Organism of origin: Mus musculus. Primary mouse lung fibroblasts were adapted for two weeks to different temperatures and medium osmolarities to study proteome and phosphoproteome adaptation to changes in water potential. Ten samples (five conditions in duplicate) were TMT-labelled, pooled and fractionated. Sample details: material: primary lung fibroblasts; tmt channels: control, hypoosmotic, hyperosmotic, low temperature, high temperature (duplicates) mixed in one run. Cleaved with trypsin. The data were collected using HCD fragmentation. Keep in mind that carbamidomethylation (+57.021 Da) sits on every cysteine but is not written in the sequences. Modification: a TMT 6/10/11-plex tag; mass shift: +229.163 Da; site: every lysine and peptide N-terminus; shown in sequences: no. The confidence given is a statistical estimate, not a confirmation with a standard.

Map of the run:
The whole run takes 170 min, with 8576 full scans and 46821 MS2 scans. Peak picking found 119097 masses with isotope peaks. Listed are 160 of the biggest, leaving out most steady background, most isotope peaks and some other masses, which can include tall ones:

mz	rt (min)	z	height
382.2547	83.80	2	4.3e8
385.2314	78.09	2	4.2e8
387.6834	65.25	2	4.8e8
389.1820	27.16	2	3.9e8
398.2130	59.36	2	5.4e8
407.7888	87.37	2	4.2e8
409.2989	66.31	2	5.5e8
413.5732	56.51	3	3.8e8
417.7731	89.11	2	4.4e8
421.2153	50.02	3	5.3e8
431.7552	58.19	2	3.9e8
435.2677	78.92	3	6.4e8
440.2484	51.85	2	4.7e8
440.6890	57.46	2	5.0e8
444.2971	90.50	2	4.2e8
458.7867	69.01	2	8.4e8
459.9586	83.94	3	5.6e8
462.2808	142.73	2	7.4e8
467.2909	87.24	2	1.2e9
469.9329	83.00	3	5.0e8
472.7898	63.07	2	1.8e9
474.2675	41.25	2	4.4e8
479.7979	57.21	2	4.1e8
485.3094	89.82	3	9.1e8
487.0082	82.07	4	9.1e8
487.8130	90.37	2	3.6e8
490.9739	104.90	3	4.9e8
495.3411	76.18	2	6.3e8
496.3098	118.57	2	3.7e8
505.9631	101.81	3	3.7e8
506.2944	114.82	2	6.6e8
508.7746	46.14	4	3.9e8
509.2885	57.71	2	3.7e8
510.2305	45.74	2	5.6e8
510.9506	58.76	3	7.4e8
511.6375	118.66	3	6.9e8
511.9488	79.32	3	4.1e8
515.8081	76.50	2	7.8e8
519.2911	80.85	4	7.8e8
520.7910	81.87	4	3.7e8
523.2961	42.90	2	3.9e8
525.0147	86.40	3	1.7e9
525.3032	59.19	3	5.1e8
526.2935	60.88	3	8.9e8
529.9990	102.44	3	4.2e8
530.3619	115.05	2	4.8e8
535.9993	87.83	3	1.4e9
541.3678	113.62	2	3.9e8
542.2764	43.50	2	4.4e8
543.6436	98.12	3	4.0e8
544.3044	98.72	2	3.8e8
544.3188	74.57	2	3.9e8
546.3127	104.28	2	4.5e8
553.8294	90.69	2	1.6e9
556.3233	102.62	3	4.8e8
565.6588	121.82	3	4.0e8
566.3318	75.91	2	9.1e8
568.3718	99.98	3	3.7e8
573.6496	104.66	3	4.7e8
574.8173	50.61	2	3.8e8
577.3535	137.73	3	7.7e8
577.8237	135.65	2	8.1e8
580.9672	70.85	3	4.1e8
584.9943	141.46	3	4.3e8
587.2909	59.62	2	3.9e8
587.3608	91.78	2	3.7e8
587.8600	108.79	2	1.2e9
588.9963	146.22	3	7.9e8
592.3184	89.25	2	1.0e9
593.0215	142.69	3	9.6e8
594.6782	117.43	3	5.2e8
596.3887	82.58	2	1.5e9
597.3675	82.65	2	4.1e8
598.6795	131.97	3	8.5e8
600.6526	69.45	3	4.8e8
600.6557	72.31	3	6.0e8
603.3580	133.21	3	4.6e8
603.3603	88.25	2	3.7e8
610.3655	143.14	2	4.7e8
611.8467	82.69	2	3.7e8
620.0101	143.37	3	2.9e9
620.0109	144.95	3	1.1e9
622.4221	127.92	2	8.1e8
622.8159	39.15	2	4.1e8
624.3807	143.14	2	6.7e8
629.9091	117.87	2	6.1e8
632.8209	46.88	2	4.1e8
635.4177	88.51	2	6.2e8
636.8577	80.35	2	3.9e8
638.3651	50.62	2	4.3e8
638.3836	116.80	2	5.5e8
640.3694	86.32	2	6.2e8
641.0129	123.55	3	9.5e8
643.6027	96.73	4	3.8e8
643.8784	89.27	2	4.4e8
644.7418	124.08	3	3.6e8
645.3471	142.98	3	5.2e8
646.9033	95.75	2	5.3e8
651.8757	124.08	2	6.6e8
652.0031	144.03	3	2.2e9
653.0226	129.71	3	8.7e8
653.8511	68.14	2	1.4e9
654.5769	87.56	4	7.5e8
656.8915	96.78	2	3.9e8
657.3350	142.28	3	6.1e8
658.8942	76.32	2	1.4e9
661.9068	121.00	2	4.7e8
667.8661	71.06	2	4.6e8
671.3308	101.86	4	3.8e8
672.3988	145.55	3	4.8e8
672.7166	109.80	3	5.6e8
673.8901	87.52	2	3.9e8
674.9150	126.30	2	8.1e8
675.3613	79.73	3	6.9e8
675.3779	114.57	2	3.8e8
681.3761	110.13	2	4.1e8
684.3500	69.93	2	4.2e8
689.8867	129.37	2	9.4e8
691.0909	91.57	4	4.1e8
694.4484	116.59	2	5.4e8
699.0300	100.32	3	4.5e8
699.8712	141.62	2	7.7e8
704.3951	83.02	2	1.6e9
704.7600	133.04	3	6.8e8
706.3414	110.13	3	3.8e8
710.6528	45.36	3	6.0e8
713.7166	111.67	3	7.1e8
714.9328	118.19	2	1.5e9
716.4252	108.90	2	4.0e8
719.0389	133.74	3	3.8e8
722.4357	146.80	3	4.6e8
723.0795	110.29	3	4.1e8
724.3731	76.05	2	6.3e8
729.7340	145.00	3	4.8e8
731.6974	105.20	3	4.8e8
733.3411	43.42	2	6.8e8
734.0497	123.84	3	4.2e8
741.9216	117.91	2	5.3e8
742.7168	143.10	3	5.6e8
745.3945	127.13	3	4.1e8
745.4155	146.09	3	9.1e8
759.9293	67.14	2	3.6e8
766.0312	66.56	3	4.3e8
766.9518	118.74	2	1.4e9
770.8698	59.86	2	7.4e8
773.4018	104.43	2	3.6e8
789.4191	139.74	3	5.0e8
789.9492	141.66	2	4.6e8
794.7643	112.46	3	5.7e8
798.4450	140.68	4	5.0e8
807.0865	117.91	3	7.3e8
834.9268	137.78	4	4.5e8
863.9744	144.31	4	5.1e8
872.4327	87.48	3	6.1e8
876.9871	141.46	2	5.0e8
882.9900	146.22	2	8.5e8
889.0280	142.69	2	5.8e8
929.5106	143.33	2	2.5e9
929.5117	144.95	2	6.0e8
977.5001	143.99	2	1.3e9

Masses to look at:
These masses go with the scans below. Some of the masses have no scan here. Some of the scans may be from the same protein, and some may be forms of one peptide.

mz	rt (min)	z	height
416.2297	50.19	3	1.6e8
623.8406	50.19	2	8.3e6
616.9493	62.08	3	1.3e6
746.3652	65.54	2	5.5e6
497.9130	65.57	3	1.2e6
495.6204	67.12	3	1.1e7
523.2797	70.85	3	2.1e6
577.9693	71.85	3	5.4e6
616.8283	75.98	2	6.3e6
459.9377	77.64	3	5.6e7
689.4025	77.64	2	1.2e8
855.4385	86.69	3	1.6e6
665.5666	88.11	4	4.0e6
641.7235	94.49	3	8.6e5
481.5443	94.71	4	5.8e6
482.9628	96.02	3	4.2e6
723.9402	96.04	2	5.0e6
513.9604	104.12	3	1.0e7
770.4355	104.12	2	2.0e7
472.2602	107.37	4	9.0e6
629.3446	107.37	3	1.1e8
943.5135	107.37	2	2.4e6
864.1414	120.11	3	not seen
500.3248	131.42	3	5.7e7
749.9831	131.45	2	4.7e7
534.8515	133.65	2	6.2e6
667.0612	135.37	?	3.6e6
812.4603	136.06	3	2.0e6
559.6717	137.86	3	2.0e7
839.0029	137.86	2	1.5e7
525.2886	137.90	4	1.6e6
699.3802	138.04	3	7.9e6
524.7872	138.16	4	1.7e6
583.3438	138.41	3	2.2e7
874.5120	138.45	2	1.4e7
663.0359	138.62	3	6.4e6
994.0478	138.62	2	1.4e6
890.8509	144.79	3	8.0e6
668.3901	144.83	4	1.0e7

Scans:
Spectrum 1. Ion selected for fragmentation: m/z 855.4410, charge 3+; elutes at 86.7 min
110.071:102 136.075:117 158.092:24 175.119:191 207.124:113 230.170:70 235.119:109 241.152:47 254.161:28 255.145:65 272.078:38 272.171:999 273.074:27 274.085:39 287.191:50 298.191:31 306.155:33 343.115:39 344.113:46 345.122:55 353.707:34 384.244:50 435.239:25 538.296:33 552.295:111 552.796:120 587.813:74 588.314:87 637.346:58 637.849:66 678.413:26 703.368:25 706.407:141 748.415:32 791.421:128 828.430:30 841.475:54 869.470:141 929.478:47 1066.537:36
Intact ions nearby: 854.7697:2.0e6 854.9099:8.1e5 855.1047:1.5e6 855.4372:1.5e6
Peak annotations: y2 at 272.171, y1 at 175.119, b5 at 706.407, b6 at 869.470, b8++ isotope at 552.796, immonium Y at 136.075, int(PH-CO) at 207.124, b8++ at 552.295, int(PH) at 235.119, immonium H at 110.071, b9++ isotope at 588.314, b9++ at 587.813, tag ion at 230.170, b10++ isotope at 637.849, y2-NH3 at 255.145, b10++ at 637.346, a6 at 841.475, b1 at 287.191, b2 at 384.244, int(PHA) at 306.155, y2-H2O at 254.161, a5 at 678.413, y1-NH3 at 158.092
Top hit: GPPPQYPHAVMAQETAAVTDPR isolated at M+2, 90%
Source protein: Angiomotin-like protein 2 (Amotl2, Q8K371)

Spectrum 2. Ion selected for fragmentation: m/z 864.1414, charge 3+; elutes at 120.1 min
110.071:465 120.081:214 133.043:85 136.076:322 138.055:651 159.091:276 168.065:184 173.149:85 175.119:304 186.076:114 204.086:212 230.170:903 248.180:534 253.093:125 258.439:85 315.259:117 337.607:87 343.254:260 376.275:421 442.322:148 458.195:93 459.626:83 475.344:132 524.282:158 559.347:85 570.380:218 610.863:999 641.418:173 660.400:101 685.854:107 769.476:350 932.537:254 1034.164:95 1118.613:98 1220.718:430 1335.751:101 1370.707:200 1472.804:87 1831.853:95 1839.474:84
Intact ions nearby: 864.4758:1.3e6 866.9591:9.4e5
Peak annotations: y8++ at 610.863, tag ion at 230.170, immonium H at 110.071, y8 at 1220.718, b5 at 769.476, immonium Y at 136.076, y1 at 175.119, immonium W at 159.091, b1 at 343.254, b6 at 932.537, b3 at 570.380, b9 at 1370.707, b4 at 641.418, y4 at 524.282, b2 at 442.322, int(HD) at 253.093, a1 at 315.259, b9++ at 685.854, y9 at 1335.751, b7 at 1118.613, y10 at 1472.804
Top hit: LVQAQYWHDPIKESVYR, 99%
Source protein: Palmitoyl-protein thioesterase 1 (Ppt1, O88531)

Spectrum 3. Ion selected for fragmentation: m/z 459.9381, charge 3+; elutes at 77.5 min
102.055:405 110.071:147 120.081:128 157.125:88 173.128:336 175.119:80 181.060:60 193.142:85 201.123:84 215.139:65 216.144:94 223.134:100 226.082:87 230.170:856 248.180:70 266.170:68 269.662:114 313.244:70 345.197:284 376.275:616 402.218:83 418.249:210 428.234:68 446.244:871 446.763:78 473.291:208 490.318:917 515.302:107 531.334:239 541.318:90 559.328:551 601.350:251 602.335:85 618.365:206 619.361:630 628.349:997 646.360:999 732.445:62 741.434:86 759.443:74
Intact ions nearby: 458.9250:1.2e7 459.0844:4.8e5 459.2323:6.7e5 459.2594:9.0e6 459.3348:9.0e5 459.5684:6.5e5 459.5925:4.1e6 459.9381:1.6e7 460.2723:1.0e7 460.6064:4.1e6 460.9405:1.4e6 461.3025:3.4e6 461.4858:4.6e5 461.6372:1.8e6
Peak annotations: b4 at 646.360, b4-H2O at 628.349, y2 at 490.318, b2 at 446.244, tag ion at 230.170, y3 at 619.361, y1 at 376.275, b3 at 559.328, immonium E at 102.055, int(IS-CO) at 173.128, b1 at 345.197, y3-H2O at 601.350, a3 at 531.334, a2 at 418.249, y2-NH3 at 473.291, a4 at 618.365, b3-H2O at 541.318, b5-H2O at 741.434, y3-NH3 at 602.335, int(IS) at 201.123, b5 at 759.443, b2-H2O at 428.234, int(TI) at 215.139, y4 at 732.445
Top hit: DTISIENK, 99%
Source protein: Peptidyl-prolyl cis-trans isomerase FKBP9 (Fkbp9, Q9Z247)

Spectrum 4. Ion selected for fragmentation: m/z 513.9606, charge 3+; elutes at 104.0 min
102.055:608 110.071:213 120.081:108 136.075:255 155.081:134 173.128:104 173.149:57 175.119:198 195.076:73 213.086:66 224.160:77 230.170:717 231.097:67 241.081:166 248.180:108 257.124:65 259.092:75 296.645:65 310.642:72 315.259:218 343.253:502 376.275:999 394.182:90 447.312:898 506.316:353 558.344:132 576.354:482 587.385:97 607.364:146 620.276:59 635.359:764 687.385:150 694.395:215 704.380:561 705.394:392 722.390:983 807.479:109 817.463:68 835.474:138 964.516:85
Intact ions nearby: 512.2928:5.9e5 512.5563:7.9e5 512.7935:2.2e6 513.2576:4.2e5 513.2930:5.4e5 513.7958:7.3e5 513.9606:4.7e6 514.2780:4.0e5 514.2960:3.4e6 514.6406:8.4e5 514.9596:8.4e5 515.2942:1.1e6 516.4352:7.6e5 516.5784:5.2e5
Peak annotations: y1 at 376.275, b4 at 722.390, y2 at 447.312, b3 at 635.359, tag ion at 230.170, immonium E at 102.055, b4-H2O at 704.380, b1 at 343.253, y3 at 576.354, y4 at 705.394, b2 at 506.316, immonium Y at 136.075, a1 at 315.259, a4 at 694.395, int(EE-H2O) at 241.081, y4-H2O at 687.385, a3 at 607.364, b5 at 835.474, y3-H2O at 558.344, a5 at 807.479, b6 at 964.516, y2++ at 224.160, int(EE) at 259.092, b5-H2O at 817.463, int(EE-CO) at 231.097
Top hit: IYESIEEAK, 99%
Source protein: Rho-associated protein kinase 2 (Rock2, P70336)

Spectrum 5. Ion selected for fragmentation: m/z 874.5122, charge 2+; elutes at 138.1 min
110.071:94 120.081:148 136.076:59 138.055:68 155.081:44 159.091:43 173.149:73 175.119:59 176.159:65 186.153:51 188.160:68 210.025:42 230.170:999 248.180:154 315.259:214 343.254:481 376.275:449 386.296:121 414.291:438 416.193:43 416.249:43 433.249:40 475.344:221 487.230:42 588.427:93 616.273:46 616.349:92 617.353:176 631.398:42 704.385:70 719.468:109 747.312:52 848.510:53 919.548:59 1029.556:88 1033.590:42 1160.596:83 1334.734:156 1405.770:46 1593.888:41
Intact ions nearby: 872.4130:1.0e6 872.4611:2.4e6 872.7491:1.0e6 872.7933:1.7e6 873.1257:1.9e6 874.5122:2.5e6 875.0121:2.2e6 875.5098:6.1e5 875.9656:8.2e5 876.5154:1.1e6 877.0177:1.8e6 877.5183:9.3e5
Peak annotations: tag ion at 230.170, b1 at 343.254, y1 at 376.275, b2 at 414.291, y2 at 475.344, a1 at 315.259, y10 at 1334.734, immonium F at 120.081, a2 at 386.296, y4 at 719.468, y3 at 588.427, b8 at 1029.556, b9 at 1160.596, y6 at 919.548, y5 at 848.510, int(PGFNAE) at 616.273, y11 at 1405.770, int(PG) at 155.081, int(PGFN) at 416.193, y7 at 1033.590, int(PGFNA) at 487.230
Top hit: LAPGFNAEMIVK, 99%
Source protein: Peptidyl-prolyl cis-trans isomerase FKBP9 (Fkbp9, Q9Z247)

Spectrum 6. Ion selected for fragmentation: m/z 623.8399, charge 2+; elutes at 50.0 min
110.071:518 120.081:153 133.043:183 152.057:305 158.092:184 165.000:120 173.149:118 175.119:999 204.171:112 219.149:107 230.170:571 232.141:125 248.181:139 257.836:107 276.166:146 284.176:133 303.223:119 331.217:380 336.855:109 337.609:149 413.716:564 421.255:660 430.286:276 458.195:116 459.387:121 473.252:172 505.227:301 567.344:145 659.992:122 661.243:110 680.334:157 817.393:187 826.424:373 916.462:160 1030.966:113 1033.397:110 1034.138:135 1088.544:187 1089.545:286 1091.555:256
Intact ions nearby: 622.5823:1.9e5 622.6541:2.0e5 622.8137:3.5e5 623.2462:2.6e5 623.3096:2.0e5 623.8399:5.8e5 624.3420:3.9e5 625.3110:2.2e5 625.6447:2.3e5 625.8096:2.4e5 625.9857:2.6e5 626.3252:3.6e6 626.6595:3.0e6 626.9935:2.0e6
Peak annotations: y1 at 175.119, y3 at 421.255, tag ion at 230.170, b6++ at 413.716, immonium H at 110.071, b1 at 331.217, b6 at 826.424, b2 at 430.286, y7 at 817.393, y1-NH3 at 158.092, y8 at 916.462, y6 at 680.334, immonium F at 120.081, b3 at 567.344, a1 at 303.223
Top hit: TVHSGDFVR, 98%
Source protein: Peptidyl-prolyl cis-trans isomerase FKBP9 (Fkbp9, Q9Z247)

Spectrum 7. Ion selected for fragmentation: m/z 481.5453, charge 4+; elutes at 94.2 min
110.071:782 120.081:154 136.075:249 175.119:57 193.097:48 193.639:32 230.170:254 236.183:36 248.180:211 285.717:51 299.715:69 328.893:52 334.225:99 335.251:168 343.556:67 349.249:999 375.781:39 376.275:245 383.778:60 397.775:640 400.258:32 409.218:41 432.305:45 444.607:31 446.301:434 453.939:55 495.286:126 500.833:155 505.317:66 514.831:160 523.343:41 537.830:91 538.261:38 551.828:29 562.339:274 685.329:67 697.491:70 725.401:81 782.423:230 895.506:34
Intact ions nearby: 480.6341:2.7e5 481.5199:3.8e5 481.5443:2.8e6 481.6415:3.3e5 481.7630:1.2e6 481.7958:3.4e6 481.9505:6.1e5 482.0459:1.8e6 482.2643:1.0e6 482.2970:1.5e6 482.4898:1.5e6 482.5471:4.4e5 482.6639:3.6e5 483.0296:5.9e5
Peak annotations: b4++ at 349.249, immonium H at 110.071, b5++ at 397.775, b6++ at 446.301, y3 at 562.339, tag ion at 230.170, immonium Y at 136.075, y1 at 376.275, y5 at 782.423, b7++ at 514.831, y4 at 725.401, b4 at 697.491, b3++ at 299.715, b7+++ at 343.556, y2 at 505.317, y6 at 895.506, b1++ at 193.639, b9+++ at 400.258
Top hit: RIVVPPHLGYGEK, 99%
Source protein: Peptidyl-prolyl cis-trans isomerase FKBP9 (Fkbp9, Q9Z247)

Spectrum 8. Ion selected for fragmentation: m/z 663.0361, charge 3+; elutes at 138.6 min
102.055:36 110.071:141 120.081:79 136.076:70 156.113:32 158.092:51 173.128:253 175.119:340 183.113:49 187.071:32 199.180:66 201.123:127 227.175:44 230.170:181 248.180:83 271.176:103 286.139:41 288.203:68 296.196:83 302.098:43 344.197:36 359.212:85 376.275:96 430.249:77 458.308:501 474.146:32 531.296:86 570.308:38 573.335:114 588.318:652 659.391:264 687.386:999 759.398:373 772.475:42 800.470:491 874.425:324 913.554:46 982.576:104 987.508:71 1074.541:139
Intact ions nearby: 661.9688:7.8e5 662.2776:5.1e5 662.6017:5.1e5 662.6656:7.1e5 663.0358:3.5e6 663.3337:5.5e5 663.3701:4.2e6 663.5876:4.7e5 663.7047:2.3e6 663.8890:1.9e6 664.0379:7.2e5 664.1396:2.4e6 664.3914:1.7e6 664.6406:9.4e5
Peak annotations: b5 at 687.386, b4 at 588.318, y4 at 458.308, b6 at 800.470, y7 at 759.398, y1 at 175.119, y8 at 874.425, a5 at 659.391, int(LS-CO) at 173.128, tag ion at 230.170, y10 at 1074.541, int(LS) at 201.123, y5 at 573.335, b8-H2O at 982.576, y2-NH3 at 271.176, b3 at 531.296, b1 at 359.212, b2 at 430.249, y9 at 987.508, y2 at 288.203, int(LL-CO) at 199.180, y1-NH3 at 158.092, int(LS-H2O) at 183.113, b7 at 913.554, int(LL) at 227.175, int(DGE) at 302.098, a6 at 772.475, int(IDG) at 286.139, b4-H2O at 570.308, immonium E at 102.055, int(GE) at 187.071
Top hit: EATGVLLSIDGEDGIIR, 99%
Source protein: Transcription elongation factor SPT5 (Supt5h, O55201)

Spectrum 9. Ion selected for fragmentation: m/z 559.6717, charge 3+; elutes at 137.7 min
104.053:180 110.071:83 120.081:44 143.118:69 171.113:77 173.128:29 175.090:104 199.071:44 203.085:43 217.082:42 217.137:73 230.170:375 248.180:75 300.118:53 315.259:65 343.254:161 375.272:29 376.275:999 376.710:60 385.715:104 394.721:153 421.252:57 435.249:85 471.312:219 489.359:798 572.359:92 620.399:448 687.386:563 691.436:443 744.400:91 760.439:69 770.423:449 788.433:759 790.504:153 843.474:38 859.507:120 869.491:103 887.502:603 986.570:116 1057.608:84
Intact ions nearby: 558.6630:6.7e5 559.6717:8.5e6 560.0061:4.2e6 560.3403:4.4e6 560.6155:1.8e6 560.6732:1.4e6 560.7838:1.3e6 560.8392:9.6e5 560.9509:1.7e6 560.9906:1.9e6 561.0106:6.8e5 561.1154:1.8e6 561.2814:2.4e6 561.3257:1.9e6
Peak annotations: y1 at 376.275, y2 at 489.359, b5 at 788.433, b6 at 887.502, b4 at 687.386, b5-H2O at 770.423, y3 at 620.399, y4 at 691.436, tag ion at 230.170, b2 at 471.312, immonium M at 104.053, b1 at 343.254, y5 at 790.504, a6 at 859.507, b7 at 986.570, int(AM-CO) at 175.090, b6-H2O at 869.491, b3 at 572.359, b8 at 1057.608, int(VA) at 171.113, a5 at 760.439, int(VA-CO) at 143.118, a1 at 315.259, int(TD-H2O) at 199.071, int(AM) at 203.085, int(TD) at 217.082
Top hit: IQTDTVVAMLK, 99%
Source protein: Porphobilinogen deaminase (Hmbs, P22907)

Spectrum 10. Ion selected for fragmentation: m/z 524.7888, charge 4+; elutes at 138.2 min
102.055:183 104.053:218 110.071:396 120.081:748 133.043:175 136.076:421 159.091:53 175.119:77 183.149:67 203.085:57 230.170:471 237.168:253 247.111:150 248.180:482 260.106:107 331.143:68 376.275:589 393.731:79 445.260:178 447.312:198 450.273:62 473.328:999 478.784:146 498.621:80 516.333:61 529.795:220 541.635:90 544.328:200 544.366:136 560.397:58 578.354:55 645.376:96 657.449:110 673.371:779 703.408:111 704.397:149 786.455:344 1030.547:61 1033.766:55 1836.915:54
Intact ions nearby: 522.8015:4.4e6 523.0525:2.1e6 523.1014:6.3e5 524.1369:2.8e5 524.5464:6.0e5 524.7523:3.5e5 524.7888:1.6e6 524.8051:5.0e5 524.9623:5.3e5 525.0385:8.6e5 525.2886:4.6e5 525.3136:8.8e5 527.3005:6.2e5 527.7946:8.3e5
Peak annotations: y2 at 473.328, b5 at 673.371, y1 at 376.275, tag ion at 230.170, immonium Y at 136.076, b6 at 786.455, y2++ at 237.168, immonium M at 104.053, b4 at 544.328, immonium E at 102.055, b3 at 445.260, immonium C(cam) at 133.043, y4 at 704.397, y3 at 544.366, int(GAM) at 260.106, a5 at 645.376, int(GAMA) at 331.143, a4 at 516.333, int(AM) at 203.085
Top hit: AGSVELLGAMAYCAPK, 99%
Source protein: Stalled ribosome sensor GCN1 (Gcn1, E9PVA8)

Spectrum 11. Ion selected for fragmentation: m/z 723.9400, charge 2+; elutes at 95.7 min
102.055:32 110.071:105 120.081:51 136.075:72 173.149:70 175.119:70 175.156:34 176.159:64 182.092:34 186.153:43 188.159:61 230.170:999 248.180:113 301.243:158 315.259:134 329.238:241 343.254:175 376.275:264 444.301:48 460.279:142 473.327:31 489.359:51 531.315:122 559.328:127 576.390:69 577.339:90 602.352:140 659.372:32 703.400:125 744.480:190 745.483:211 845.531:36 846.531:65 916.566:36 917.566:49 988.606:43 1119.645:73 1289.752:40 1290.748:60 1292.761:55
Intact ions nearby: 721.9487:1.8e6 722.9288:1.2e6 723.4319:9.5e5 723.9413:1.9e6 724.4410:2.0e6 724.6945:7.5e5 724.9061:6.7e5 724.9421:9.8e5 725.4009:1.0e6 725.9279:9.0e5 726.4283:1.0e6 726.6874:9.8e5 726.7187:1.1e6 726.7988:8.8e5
Peak annotations: tag ion at 230.170, y1 at 376.275, b1 at 329.238, y5 at 744.480, a1 at 301.243, b2 at 460.279, b4 at 602.352, b5 at 703.400, b3 at 531.315, y3 at 576.390, y2 at 489.359, y6 at 845.531, y7 at 916.566
Top hit: VMAATPASLK, 99%
Source protein: CAP-Gly domain-containing linker protein 1 (Clip1, Q922J3)

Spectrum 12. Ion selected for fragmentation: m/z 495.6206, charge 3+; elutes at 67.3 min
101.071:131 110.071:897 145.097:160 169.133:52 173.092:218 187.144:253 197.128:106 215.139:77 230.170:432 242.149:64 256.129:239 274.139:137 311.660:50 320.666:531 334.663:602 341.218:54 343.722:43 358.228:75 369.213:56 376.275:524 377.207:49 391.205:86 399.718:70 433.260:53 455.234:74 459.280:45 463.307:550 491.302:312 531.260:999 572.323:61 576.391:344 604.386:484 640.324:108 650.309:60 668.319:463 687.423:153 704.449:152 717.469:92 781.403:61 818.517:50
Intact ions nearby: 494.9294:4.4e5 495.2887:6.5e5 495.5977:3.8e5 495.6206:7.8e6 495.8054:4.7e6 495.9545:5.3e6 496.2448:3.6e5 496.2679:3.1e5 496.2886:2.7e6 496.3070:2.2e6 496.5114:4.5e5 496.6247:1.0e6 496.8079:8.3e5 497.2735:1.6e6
Peak annotations: b3 at 531.260, immonium H at 110.071, b4++ at 334.663, y2 at 463.307, y1 at 376.275, b4 at 668.319, tag ion at 230.170, y3 at 576.391, y4-NH3 at 687.423, y4 at 704.449, immonium Q at 101.071, a4 at 640.324, b5++ at 391.205, b6++ at 455.234, int(LQ) at 242.149, b5 at 781.403, b4-H2O at 650.309, y4-H2O++ at 343.722
Top hit: EGDHLQISK, 99%
Source protein: Palmitoyl-protein thioesterase 1 (Ppt1, O88531)

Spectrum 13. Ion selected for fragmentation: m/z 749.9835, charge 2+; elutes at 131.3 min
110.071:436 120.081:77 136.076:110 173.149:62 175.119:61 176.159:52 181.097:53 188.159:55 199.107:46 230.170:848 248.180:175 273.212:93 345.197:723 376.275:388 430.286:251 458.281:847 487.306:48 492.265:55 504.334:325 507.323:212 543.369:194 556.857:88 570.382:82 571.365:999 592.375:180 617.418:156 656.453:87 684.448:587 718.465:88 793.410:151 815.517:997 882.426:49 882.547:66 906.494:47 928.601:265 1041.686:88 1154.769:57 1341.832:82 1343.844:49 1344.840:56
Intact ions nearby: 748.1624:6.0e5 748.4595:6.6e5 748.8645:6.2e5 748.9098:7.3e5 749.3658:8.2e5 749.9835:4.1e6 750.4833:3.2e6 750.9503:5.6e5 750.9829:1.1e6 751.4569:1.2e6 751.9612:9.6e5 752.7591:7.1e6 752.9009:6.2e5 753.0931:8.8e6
Peak annotations: b3 at 571.365, y5 at 815.517, tag ion at 230.170, b2 at 458.281, b1 at 345.197, b4 at 684.448, y1 at 376.275, y2 at 504.334, y6 at 928.601, a2 at 430.286, a3 at 543.369, y3 at 617.418, y7 at 1041.686, y4 at 718.465, a4 at 656.453, b6 at 882.547, y8 at 1154.769, int(PT-H2O) at 181.097, y2-NH3 at 487.306, int(PT) at 199.107
Top hit: DLILPTIQK, 99%
Source protein: Stalled ribosome sensor GCN1 (Gcn1, E9PVA8)

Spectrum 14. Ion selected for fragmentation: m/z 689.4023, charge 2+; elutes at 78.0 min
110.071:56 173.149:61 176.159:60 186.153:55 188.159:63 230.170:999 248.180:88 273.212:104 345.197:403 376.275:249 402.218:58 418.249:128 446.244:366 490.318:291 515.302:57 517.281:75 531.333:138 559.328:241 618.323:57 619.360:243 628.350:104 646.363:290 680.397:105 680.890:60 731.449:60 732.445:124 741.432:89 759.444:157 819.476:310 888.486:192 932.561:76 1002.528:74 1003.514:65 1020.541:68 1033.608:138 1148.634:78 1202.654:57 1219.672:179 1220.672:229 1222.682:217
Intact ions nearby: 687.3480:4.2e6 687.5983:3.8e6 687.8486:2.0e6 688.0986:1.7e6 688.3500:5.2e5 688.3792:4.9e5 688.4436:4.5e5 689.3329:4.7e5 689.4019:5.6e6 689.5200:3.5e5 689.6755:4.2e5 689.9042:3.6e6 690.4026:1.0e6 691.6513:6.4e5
Same neutral mass as scan 3, in a different charge state and at about the same time. Shared peaks include that scan's b2, b3, b4, b5, y1, y2, y3 and y4.
Peak annotations: tag ion at 230.170, b1 at 345.197, b2 at 446.244, y5 at 819.476, y2 at 490.318, b4 at 646.363, y1 at 376.275, y3 at 619.360, b3 at 559.328, b6 at 888.486, b5 at 759.444, y7 at 1033.608, a3 at 531.333, a2 at 418.249, y4 at 732.445, p-H2O++ at 680.397, b4-H2O at 628.350, b5-H2O at 741.432, y6 at 932.561, b7 at 1002.528, p-NH3++ at 680.890, a5 at 731.449
Top hit: DTISIENK, 99%
Source protein: Peptidyl-prolyl cis-trans isomerase FKBP9 (Fkbp9, Q9Z247)

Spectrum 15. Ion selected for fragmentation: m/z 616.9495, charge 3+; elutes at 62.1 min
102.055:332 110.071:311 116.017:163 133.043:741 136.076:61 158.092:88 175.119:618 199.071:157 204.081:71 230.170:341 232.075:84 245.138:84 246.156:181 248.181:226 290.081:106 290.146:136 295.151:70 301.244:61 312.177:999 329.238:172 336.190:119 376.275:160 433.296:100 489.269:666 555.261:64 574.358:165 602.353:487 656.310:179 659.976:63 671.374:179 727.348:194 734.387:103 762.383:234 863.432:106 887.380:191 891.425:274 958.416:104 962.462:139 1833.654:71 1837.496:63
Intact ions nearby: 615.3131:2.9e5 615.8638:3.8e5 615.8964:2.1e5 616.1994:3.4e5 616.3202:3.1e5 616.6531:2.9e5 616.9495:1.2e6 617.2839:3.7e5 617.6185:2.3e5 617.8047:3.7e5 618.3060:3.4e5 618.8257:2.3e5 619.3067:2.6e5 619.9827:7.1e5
Peak annotations: y2 at 312.177, immonium C(cam) at 133.043, b2 at 489.269, y1 at 175.119, b3 at 602.353, tag ion at 230.170, immonium E at 102.055, immonium H at 110.071, b5 at 891.425, b4 at 762.383, y6 at 727.348, y7 at 887.380, y5 at 656.310, b1 at 329.238, a3 at 574.358, b6 at 962.462, int(CE) at 290.081, a5 at 863.432, y8 at 958.416, a4 at 734.387, y1-NH3 at 158.092, int(AC) at 232.075, int(AC-CO) at 204.081, y2-NH3 at 295.151, y4 at 555.261, a1 at 301.244
Top hit: VCLCEACATQDHR, 99%
Source protein: E3 ubiquitin-protein ligase TRIM47 (Trim47, Q8C0E3)

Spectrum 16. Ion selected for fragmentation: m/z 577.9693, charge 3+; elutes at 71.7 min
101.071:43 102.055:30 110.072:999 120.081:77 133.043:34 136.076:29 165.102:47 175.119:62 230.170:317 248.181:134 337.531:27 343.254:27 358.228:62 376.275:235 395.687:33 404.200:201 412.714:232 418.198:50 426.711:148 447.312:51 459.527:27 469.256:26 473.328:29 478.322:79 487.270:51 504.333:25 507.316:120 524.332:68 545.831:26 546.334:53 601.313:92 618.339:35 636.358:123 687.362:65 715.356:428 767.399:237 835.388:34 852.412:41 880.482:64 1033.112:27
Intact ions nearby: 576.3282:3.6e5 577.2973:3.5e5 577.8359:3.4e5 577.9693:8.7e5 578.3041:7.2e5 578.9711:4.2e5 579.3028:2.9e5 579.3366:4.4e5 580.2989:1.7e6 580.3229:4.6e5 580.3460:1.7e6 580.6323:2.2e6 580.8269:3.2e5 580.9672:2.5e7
Peak annotations: immonium H at 110.072, b4 at 715.356, tag ion at 230.170, y4 at 767.399, y1 at 376.275, b5++ at 426.711, y3 at 636.358, y2 at 507.316, b3 at 601.313, a4 at 687.362, y5 at 880.482, b1 at 358.228, b2 at 487.270, b5-NH3++ at 418.198, immonium Q at 101.071, b5 at 852.412, b5-NH3 at 835.388, immonium E at 102.055, b2-H2O at 469.256
Top hit: QENNHLMEMK, 99%
Source protein: Rho-associated protein kinase 2 (Rock2, P70336)

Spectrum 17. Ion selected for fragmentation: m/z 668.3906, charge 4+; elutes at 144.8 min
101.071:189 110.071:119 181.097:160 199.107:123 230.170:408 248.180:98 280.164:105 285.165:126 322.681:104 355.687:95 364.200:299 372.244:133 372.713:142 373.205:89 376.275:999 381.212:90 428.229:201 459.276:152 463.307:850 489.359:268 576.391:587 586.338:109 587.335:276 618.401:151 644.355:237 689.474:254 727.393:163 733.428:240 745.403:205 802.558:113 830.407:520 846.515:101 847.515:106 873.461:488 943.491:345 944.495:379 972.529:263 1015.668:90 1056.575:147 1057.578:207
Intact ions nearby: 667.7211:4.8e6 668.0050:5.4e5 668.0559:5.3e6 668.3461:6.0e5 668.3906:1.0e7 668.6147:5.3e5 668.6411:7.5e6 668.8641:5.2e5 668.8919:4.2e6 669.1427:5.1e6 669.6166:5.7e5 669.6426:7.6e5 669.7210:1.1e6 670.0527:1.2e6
Peak annotations: y1 at 376.275, y2 at 463.307, y3 at 576.391, b7 at 873.461, tag ion at 230.170, b4 at 587.335, b8 at 972.529, y4 at 689.474, b5 at 644.355, b6 at 745.403, immonium Q at 101.071, b6-H2O at 727.393, int(PT-H2O) at 181.097, b3 at 459.276, b2 at 372.244, int(PT) at 199.107, y5 at 802.558, y8 at 1015.668
Top hit: AASQGTQVPTVTEGVAAALLLSK, 99%
Source protein: Stalled ribosome sensor GCN1 (Gcn1, E9PVA8)

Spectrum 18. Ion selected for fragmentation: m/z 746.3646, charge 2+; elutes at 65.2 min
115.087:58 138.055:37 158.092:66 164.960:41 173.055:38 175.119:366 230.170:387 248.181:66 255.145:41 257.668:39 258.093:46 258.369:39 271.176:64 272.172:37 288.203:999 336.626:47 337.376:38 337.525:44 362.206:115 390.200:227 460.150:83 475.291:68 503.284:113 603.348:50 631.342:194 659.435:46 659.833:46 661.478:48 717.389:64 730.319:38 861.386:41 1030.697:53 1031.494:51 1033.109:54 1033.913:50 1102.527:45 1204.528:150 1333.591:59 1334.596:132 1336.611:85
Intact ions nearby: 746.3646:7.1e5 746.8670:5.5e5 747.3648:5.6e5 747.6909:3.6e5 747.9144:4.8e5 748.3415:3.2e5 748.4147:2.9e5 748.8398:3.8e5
Peak annotations: y2 at 288.203, tag ion at 230.170, y1 at 175.119, b1 at 390.200, b3 at 631.342, b8 at 1204.528, a1 at 362.206, b2 at 503.284, int(PCSD) at 460.150, a2 at 475.291, y1-NH3 at 158.092, y2-NH3 at 271.176, a3 at 603.348, int(PC) at 258.093, y9 at 1102.527, y7 at 861.386, y6-NH3 at 730.319
Top hit: CLQNPCSDIR, 99%
Source protein: Stalled ribosome sensor GCN1 (Gcn1, E9PVA8)

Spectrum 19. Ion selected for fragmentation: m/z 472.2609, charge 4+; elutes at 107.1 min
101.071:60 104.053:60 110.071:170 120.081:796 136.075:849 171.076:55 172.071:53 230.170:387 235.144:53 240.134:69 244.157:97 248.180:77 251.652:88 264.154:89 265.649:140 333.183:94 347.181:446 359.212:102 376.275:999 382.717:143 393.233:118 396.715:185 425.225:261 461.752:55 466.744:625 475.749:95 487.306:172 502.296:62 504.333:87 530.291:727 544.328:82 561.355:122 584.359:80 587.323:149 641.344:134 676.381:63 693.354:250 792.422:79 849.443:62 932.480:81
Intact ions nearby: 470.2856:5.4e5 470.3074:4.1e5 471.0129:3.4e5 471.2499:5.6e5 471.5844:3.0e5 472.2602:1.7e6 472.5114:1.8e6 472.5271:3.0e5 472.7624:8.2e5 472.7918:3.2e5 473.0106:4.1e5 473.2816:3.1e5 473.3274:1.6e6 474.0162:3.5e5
Peak annotations: y1 at 376.275, immonium Y at 136.075, immonium F at 120.081, b2 at 530.291, b6-H2O++ at 466.744, b3++ at 347.181, tag ion at 230.170, b5++ at 425.225, b3 at 693.354, b4++ at 396.715, y2-NH3 at 487.306, immonium H at 110.071, b2++ at 265.649, y3 at 561.355, b1 at 393.233, y2-NH3++ at 244.157, b6++ at 475.749, y2 at 504.333, y3-NH3 at 544.328, b6-H2O at 932.480, b4 at 792.422, y4 at 676.381, a2 at 502.296, b5 at 849.443, immonium Q at 101.071
Top hit: YHYVGTFLDGQK, 99%
Source protein: Peptidyl-prolyl cis-trans isomerase FKBP9 (Fkbp9, Q9Z247)

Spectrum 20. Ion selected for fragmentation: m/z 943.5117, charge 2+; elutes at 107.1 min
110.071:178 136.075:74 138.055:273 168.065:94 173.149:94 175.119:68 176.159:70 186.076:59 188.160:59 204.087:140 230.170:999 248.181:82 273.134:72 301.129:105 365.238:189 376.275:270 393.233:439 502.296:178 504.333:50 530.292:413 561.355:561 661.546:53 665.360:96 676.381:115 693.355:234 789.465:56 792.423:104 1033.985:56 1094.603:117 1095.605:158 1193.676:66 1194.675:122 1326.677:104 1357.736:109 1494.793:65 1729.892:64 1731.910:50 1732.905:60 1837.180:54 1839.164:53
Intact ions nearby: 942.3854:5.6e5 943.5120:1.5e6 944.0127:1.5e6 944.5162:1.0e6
Same neutral mass as scan 19, at another charge and at about the same time. Recurring here: that scan's b1, b2, b3, b4, y1, y2, y3 and y4.
Peak annotations: tag ion at 230.170, y3 at 561.355, b1 at 393.233, b2 at 530.292, y1 at 376.275, b3 at 693.355, a1 at 365.238, immonium H at 110.071, a2 at 502.296, y8 isotope at 1095.605, y8 at 1094.603, y4 at 676.381, int(HY) at 301.129, b4 at 792.423, a3 at 665.360, immonium Y at 136.075, int(HY-CO) at 273.134, y9 at 1193.676, y5 at 789.465, y2 at 504.333
Top hit: YHYVGTFLDGQK, 99%
Source protein: Peptidyl-prolyl cis-trans isomerase FKBP9 (Fkbp9, Q9Z247)

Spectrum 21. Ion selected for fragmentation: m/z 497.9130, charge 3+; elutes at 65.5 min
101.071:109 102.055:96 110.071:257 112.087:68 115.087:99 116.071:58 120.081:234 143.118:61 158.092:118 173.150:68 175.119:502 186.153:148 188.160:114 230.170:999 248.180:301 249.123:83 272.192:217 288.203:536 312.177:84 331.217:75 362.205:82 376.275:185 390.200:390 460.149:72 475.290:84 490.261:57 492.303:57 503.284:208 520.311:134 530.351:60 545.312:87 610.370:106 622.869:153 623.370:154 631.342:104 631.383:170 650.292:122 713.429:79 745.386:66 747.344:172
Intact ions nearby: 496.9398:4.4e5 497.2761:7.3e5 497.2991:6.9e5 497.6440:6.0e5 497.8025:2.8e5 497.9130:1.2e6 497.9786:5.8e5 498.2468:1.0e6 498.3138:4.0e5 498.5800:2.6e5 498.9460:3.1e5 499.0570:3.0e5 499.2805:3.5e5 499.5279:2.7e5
The same neutral mass as scan 18, in a different charge state and at about the same time. Recurring here: that scan's b1, b2, b3, y1 and y2.
Peak annotations: tag ion at 230.170, y2 at 288.203, y1 at 175.119, b1 at 390.200, b2 at 503.284, y6 at 747.344, y5 at 650.292, y1-NH3 at 158.092, immonium Q at 101.071, b3 at 631.342, a2 at 475.290, a1 at 362.205, int(PCSD) at 460.149, immonium R-NH3 at 112.087, b4 at 745.386, y4 at 490.261
Top hit: CLQNPCSDIR, 99%
Source protein: Stalled ribosome sensor GCN1 (Gcn1, E9PVA8)

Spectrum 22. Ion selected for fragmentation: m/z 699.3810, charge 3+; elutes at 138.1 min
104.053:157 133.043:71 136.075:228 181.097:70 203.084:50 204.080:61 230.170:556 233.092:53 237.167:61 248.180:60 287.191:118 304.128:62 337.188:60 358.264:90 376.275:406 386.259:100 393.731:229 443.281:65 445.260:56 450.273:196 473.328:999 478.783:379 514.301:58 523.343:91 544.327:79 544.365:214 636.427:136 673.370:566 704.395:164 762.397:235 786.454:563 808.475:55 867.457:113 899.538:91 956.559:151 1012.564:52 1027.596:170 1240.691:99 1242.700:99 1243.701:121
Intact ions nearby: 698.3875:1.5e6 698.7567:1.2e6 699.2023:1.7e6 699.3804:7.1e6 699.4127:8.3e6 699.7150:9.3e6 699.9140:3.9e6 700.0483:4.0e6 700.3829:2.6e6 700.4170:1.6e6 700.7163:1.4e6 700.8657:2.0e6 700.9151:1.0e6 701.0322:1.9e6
The same neutral mass as scan 10, in a different charge state and at about the same time. The peaks in common include that scan's b4, b5, b6, y1, y2, y2++, y3 and y4.
Peak annotations: y2 at 473.328, b5 at 673.370, b6 at 786.454, tag ion at 230.170, y1 at 376.275, immonium Y at 136.075, y3 at 544.365, b9 at 1027.596, y4 at 704.395, immonium M at 104.053, b8 at 956.559, y5 at 867.457, b7 at 899.538, y1-H2O at 358.264, b4 at 544.327, immonium C(cam) at 133.043, y2++ at 237.167, b3 at 445.260, int(AM) at 203.084
Top hit: AGSVELLGAMAYCAPK, 99%
Source protein: Stalled ribosome sensor GCN1 (Gcn1, E9PVA8)

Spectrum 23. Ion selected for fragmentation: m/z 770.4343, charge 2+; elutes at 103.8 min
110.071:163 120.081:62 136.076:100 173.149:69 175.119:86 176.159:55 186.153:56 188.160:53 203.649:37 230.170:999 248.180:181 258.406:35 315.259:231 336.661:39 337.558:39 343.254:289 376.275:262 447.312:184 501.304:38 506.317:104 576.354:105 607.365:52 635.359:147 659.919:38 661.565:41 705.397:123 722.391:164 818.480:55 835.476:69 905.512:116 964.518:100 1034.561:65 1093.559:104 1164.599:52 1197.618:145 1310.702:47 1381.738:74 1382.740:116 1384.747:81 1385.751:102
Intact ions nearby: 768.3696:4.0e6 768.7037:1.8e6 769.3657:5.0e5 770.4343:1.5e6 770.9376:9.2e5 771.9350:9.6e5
Same neutral mass as scan 4, in a different charge state and at about the same time. The peaks in common include scan 4's b3, b4, b5, b6, y1, y2, y3 and y4.
Peak annotations: tag ion at 230.170, b1 at 343.254, y1 at 376.275, a1 at 315.259, y2 at 447.312, b4 at 722.391, b3 at 635.359, y8 at 1197.618, y4 at 705.397, y6 at 905.512, y3 at 576.354, b2 at 506.317, b7 at 1093.559, immonium Y at 136.076, b6 at 964.518, b5 at 835.476, y7 at 1034.561, y5 at 818.480, b8 at 1164.599, a3 at 607.365
Top hit: IYESIEEAK, 99%
Source protein: Rho-associated protein kinase 2 (Rock2, P70336)

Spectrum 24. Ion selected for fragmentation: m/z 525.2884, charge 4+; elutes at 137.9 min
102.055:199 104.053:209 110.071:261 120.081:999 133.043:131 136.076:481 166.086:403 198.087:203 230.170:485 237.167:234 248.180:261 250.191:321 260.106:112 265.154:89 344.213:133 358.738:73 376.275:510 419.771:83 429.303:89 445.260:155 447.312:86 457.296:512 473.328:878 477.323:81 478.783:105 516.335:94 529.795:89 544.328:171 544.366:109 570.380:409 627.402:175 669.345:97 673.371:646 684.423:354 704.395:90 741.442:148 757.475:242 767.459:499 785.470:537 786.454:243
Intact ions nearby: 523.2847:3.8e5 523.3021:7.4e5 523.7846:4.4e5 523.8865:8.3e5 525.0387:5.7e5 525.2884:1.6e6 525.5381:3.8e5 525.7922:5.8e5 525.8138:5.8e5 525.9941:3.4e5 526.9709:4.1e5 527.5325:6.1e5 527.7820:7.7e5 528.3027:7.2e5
Peak annotations: y2 at 473.328, b5 at 673.371, y1 at 376.275, tag ion at 230.170, immonium Y at 136.076, b6 at 786.454, y2++ at 237.167, immonium M at 104.053, immonium E at 102.055, b4 at 544.328, b3 at 445.260, immonium C(cam) at 133.043, int(GAM) at 260.106, y3 at 544.366, a4 at 516.335, y4 at 704.395
Top hit: AGSVELLGAMAYCAPK isolated at M+2, 99%
Source protein: Stalled ribosome sensor GCN1 (Gcn1, E9PVA8)

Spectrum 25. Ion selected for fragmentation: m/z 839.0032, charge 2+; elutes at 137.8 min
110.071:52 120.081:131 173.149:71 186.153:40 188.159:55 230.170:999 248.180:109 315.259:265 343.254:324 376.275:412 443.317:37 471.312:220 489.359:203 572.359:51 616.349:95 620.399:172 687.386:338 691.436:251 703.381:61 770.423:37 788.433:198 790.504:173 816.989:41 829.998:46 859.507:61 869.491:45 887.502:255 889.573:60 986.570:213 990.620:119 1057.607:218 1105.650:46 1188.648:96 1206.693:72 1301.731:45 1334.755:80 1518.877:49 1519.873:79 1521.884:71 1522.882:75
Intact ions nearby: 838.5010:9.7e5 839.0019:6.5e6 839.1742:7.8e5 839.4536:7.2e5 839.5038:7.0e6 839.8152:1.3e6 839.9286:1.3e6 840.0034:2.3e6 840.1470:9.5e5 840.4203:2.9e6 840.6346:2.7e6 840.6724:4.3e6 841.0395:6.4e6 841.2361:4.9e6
Same neutral mass as scan 9, at another charge and at about the same time. The peaks in common include scan 9's b6, b7, b8, y1, y2, y3, y4 and y5.
Peak annotations: tag ion at 230.170, y1 at 376.275, b4 at 687.386, b1 at 343.254, a1 at 315.259, b6 at 887.502, y4 at 691.436, b2 at 471.312, b8 at 1057.607, b7 at 986.570, y2 at 489.359, b5 at 788.433, y5 at 790.504, y3 at 620.399, y7 at 990.620, b9 at 1188.648, y10 at 1334.755, y9 at 1206.693, a6 at 859.507, y6 at 889.573, b3 at 572.359, y8 at 1105.650, p-H2O++ at 829.998, b6-H2O at 869.491, b10 at 1301.731, a2 at 443.317, b5-H2O at 770.423
Top hit: IQTDTVVAMLK, 99%
Source protein: Porphobilinogen deaminase (Hmbs, P22907)

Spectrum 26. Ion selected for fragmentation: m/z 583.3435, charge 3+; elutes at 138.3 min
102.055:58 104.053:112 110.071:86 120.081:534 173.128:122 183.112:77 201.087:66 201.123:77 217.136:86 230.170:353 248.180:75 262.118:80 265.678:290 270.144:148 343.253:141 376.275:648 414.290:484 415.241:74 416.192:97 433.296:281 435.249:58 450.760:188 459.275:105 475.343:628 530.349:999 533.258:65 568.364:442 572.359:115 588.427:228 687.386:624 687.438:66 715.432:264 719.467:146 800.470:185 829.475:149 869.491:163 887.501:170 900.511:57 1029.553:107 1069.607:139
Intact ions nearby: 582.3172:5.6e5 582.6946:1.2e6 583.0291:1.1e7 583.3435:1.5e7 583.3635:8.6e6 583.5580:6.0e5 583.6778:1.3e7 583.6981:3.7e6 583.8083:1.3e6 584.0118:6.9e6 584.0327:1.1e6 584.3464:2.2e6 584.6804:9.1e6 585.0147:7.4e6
The same neutral mass as scan 5, at another charge and at about the same time. Recurring here: that scan's b1, b2, b8, y1, y2, y3 and y4.
Peak annotations: y1 at 376.275, y2 at 475.343, immonium F at 120.081, b2 at 414.290, b4 at 568.364, tag ion at 230.170, b5 at 715.432, y3 at 588.427, b6 at 829.475, y4 at 719.467, b1 at 343.253, immonium M at 104.053, b8 at 1029.553, int(PGFN) at 416.192, int(FN) at 262.118, a5 at 687.438, int(AE) at 201.087, immonium E at 102.055, b7 at 900.511
Top hit: LAPGFNAEMIVK, 99%
Source protein: Peptidyl-prolyl cis-trans isomerase FKBP9 (Fkbp9, Q9Z247)

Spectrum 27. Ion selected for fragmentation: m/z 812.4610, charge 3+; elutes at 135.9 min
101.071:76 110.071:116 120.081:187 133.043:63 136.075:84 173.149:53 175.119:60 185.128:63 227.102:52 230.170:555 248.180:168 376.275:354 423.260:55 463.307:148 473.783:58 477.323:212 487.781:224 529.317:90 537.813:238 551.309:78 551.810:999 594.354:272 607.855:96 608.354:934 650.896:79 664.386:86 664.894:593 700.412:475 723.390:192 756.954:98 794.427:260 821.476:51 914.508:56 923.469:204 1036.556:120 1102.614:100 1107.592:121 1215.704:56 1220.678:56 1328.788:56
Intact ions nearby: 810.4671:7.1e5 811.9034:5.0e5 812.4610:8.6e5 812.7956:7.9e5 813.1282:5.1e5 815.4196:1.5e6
Peak annotations: b5++ at 551.810, b7++ at 664.894, tag ion at 230.170, b8++ at 700.412, y1 at 376.275, y5 at 794.427, b4++ at 487.781, y2 at 477.323, y6 at 923.469, y4 at 723.390, y8 at 1107.592, y7 at 1036.556, b5 at 1102.614, b9++ at 756.954, immonium Q at 101.071, int(LA) at 185.128, b7 at 1328.788, b12++ at 914.508, b6 at 1215.704, y9 at 1220.678, b3++ at 423.260, b10++ at 821.476
Top hit: EKEEQILALEADMTK, 99%
Source protein: Angiomotin-like protein 2 (Amotl2, Q8K371)

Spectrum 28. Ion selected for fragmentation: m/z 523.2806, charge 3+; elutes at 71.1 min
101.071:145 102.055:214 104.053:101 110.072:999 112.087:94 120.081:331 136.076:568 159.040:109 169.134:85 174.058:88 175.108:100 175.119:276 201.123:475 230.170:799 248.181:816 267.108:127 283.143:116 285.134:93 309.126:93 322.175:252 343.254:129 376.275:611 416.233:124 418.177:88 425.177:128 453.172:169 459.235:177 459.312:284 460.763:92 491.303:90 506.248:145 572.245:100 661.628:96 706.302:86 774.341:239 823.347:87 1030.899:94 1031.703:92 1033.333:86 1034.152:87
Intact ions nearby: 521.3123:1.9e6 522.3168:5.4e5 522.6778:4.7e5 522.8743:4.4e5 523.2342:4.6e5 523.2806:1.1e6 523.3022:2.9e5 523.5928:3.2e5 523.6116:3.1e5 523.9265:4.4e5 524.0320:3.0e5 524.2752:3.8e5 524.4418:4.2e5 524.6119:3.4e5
Peak annotations: tag ion at 230.170, y1 at 376.275, immonium E at 102.055, immonium Q at 101.071, b2 at 506.248, immonium M at 104.053, y2 at 491.303
Top hit: EM(ox)LQAQMDK, 90%
Source protein: Stalled ribosome sensor GCN1 (Gcn1, E9PVA8)

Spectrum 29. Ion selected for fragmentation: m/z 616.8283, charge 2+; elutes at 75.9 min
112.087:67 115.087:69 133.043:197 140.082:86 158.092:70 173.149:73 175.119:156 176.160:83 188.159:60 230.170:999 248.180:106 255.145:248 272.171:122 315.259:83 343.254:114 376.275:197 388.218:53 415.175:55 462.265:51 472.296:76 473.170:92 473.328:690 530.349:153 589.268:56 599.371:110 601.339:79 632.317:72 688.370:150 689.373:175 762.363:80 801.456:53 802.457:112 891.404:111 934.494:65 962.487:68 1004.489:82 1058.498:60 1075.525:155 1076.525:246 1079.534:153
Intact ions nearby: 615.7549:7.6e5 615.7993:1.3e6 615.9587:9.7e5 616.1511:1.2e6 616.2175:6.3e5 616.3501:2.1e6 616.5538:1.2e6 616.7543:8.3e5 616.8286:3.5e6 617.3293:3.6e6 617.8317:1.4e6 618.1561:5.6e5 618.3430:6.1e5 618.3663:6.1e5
Peak annotations: tag ion at 230.170, y2-NH3 at 255.145, immonium C(cam) at 133.043, y1 at 175.119, b4 at 688.370, y2 at 272.171, b1 at 343.254, a1 at 315.259, b3 at 601.339, b2 at 472.296, y5 at 632.317, y1-NH3 at 158.092, immonium R-NH3 at 112.087, y3-NH3 at 415.175, b5 at 801.456
Top hit: LEESLCPR, 99%
Source protein: E3 ubiquitin-protein ligase TRIM47 (Trim47, Q8C0E3)

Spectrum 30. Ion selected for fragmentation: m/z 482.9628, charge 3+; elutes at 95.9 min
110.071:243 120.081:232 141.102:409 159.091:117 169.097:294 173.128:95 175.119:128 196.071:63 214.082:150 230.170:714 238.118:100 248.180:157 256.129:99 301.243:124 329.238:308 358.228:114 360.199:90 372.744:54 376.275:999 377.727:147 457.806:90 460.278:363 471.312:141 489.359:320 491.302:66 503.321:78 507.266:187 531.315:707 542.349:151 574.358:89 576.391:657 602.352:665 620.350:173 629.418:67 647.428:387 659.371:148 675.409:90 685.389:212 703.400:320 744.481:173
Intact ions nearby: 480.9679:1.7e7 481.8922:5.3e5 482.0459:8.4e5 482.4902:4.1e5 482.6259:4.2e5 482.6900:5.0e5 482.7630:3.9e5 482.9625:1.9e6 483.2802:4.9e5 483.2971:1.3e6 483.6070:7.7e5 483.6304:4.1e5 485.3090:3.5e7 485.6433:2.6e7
Same neutral mass as scan 11, in a different charge state and at about the same time. Recurring here: scan 11's b2, b3, b4, b5, y1, y2, y3 and y5.
Peak annotations: y1 at 376.275, tag ion at 230.170, b3 at 531.315, b4 at 602.352, y3 at 576.391, int(PA-CO) at 141.102, y4 at 647.428, b2 at 460.278, b5 at 703.400, y2 at 489.359, b1 at 329.238, int(PA) at 169.097, b5-H2O at 685.389, y5 at 744.481, a1 at 301.243, int(PAS-H2O) at 238.118, int(PAS) at 256.129, a5 at 675.409, a4 at 574.358, a3 at 503.321, y4-H2O at 629.418, y5++ at 372.744
Top hit: VMAATPASLK, 99%
Source protein: CAP-Gly domain-containing linker protein 1 (Clip1, Q922J3)

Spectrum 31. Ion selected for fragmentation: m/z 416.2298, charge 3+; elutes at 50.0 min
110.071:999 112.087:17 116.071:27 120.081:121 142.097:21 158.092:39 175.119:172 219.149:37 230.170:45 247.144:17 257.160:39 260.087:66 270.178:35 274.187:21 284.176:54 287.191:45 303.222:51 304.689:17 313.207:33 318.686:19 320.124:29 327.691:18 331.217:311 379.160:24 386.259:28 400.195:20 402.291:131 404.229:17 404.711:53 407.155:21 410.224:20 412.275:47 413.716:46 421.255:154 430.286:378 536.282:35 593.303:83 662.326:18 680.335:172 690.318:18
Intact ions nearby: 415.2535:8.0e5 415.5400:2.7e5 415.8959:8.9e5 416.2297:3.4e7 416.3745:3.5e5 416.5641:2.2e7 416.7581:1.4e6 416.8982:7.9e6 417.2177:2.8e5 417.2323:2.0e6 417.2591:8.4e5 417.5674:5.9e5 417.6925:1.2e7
Same neutral mass as scan 6, at another charge and at about the same time. The peaks in common include scan 6's b1, b2, b6++, y1, y3 and y6.
Peak annotations: immonium H at 110.071, b2 at 430.286, b1 at 331.217, y1 at 175.119, y6 at 680.335, y3 at 421.255, a2 at 402.291, immonium F at 120.081, y5 at 593.303, int(SGD) at 260.087, b3++ at 284.176, b6-H2O++ at 404.711, a1 at 303.222, b2-H2O at 412.275, b6++ at 413.716, tag ion at 230.170, y2-NH3 at 257.160, y1-NH3 at 158.092, int(FV-CO) at 219.149, y4 at 536.282, int(GDF) at 320.124, y2 at 274.187, int(SGDF) at 407.155, y7-H2O++ at 400.195, p-H2O+++ at 410.224, b4-H2O++ at 318.686, b4++ at 327.691, y6-H2O at 662.326, immonium R-NH3 at 112.087, int(FV) at 247.144, y3-NH3 at 404.229
Top hit: TVHSGDFVR, 99%
Source protein: Peptidyl-prolyl cis-trans isomerase FKBP9 (Fkbp9, Q9Z247)

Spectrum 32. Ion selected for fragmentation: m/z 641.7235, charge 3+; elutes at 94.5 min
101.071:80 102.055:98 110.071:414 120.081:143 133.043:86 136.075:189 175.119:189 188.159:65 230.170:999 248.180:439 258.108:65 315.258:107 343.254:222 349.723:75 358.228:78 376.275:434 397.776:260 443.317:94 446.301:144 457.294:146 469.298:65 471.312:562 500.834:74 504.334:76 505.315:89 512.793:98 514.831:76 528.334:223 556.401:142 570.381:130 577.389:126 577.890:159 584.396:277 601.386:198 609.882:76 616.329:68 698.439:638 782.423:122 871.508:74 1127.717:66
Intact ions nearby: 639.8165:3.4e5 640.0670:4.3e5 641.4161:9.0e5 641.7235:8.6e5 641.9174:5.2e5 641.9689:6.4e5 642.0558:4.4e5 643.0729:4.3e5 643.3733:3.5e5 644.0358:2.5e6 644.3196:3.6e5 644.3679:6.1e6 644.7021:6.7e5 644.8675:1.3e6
The same neutral mass as scan 7, at another charge and at about the same time. Shared peaks include that scan's b5++, b6++, b7++, y1, y2 and y5.
Peak annotations: tag ion at 230.170, y1 at 376.275, immonium H at 110.071, b5++ at 397.776, immonium Y at 136.075, b6++ at 446.301, y5 at 782.423, immonium E at 102.055, y2 at 505.315, b7++ at 514.831
Top hit: RIVVPPHLGYGEK, 98%
Source protein: Peptidyl-prolyl cis-trans isomerase FKBP9 (Fkbp9, Q9Z247)

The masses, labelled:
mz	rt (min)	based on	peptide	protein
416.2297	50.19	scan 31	TVHSGDFVR	Fkbp9
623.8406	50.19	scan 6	TVHSGDFVR	Fkbp9
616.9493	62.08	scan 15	VCLCEACATQDHR	Trim47
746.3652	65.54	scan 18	CLQNPCSDIR	Gcn1
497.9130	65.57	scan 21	CLQNPCSDIR	Gcn1
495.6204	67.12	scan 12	EGDHLQISK	Ppt1
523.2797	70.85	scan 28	EM(ox)LQAQMDK	Gcn1
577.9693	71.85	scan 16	QENNHLMEMK	Rock2
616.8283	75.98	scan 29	LEESLCPR	Trim47
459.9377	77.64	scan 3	DTISIENK	Fkbp9
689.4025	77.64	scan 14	DTISIENK	Fkbp9
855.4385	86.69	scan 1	GPPPQYPHAVMAQETAAVTDPR isolated at M+2	Amotl2
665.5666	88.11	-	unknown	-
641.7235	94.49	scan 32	RIVVPPHLGYGEK	Fkbp9
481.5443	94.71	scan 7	RIVVPPHLGYGEK	Fkbp9
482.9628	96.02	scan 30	VMAATPASLK	Clip1
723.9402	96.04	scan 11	VMAATPASLK	Clip1
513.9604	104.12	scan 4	IYESIEEAK	Rock2
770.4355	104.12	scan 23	IYESIEEAK	Rock2
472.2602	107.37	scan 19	YHYVGTFLDGQK	Fkbp9
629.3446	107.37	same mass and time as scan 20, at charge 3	YHYVGTFLDGQK	Fkbp9
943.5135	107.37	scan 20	YHYVGTFLDGQK	Fkbp9
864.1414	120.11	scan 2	LVQAQYWHDPIKESVYR	Ppt1
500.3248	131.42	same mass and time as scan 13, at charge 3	DLILPTIQK	Gcn1
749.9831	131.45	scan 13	DLILPTIQK	Gcn1
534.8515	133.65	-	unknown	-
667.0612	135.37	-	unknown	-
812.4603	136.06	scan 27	EKEEQILALEADMTK	Amotl2
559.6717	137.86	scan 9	IQTDTVVAMLK	Hmbs
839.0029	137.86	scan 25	IQTDTVVAMLK	Hmbs
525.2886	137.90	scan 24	AGSVELLGAMAYCAPK isolated at M+2	Gcn1
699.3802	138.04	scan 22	AGSVELLGAMAYCAPK	Gcn1
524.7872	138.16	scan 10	AGSVELLGAMAYCAPK	Gcn1
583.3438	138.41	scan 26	LAPGFNAEMIVK	Fkbp9
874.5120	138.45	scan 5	LAPGFNAEMIVK	Fkbp9
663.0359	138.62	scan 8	EATGVLLSIDGEDGIIR	Supt5h
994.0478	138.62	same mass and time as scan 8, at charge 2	EATGVLLSIDGEDGIIR	Supt5h
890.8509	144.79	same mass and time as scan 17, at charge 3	AASQGTQVPTVTEGVAAALLLSK	Gcn1
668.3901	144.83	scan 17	AASQGTQVPTVTEGVAAALLLSK	Gcn1

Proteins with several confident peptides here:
- Scans 1 and 27: 2 peptides of Angiomotin-like protein 2 (Amotl2, Q8K371). These scans cover residues 209-230 and 551-565 of its 772 residues.
- Scans 2 and 12: 2 peptides of Palmitoyl-protein thioesterase 1 (Ppt1, O88531). These scans cover residues 180-196 and 286-294 of its 306 residues.
- Scans 3, 5, 6, 7, 14, 19, 20, 26, 31 and 32: 5 peptides of Peptidyl-prolyl cis-trans isomerase FKBP9 (Fkbp9, Q9Z247). These scans cover residues 50-70, 258-265, 332-344 and 528-539 of its 570 residues.
- Scans 4, 16 and 23: 2 peptides of Rho-associated protein kinase 2 (Rock2, P70336). These scans cover residues 721-729 and 829-838 of its 1388 residues.
- Scans 10, 13, 17, 18, 21, 22, 24 and 28: 5 peptides of Stalled ribosome sensor GCN1 (Gcn1, E9PVA8). These scans cover residues 260-268, 476-498, 832-840, 1515-1530 and 2558-2567 of its 2671 residues.
- Scans 15 and 29: 2 peptides of E3 ubiquitin-protein ligase TRIM47 (Trim47, Q8C0E3). These scans cover residues 181-188 and 202-214 of its 641 residues.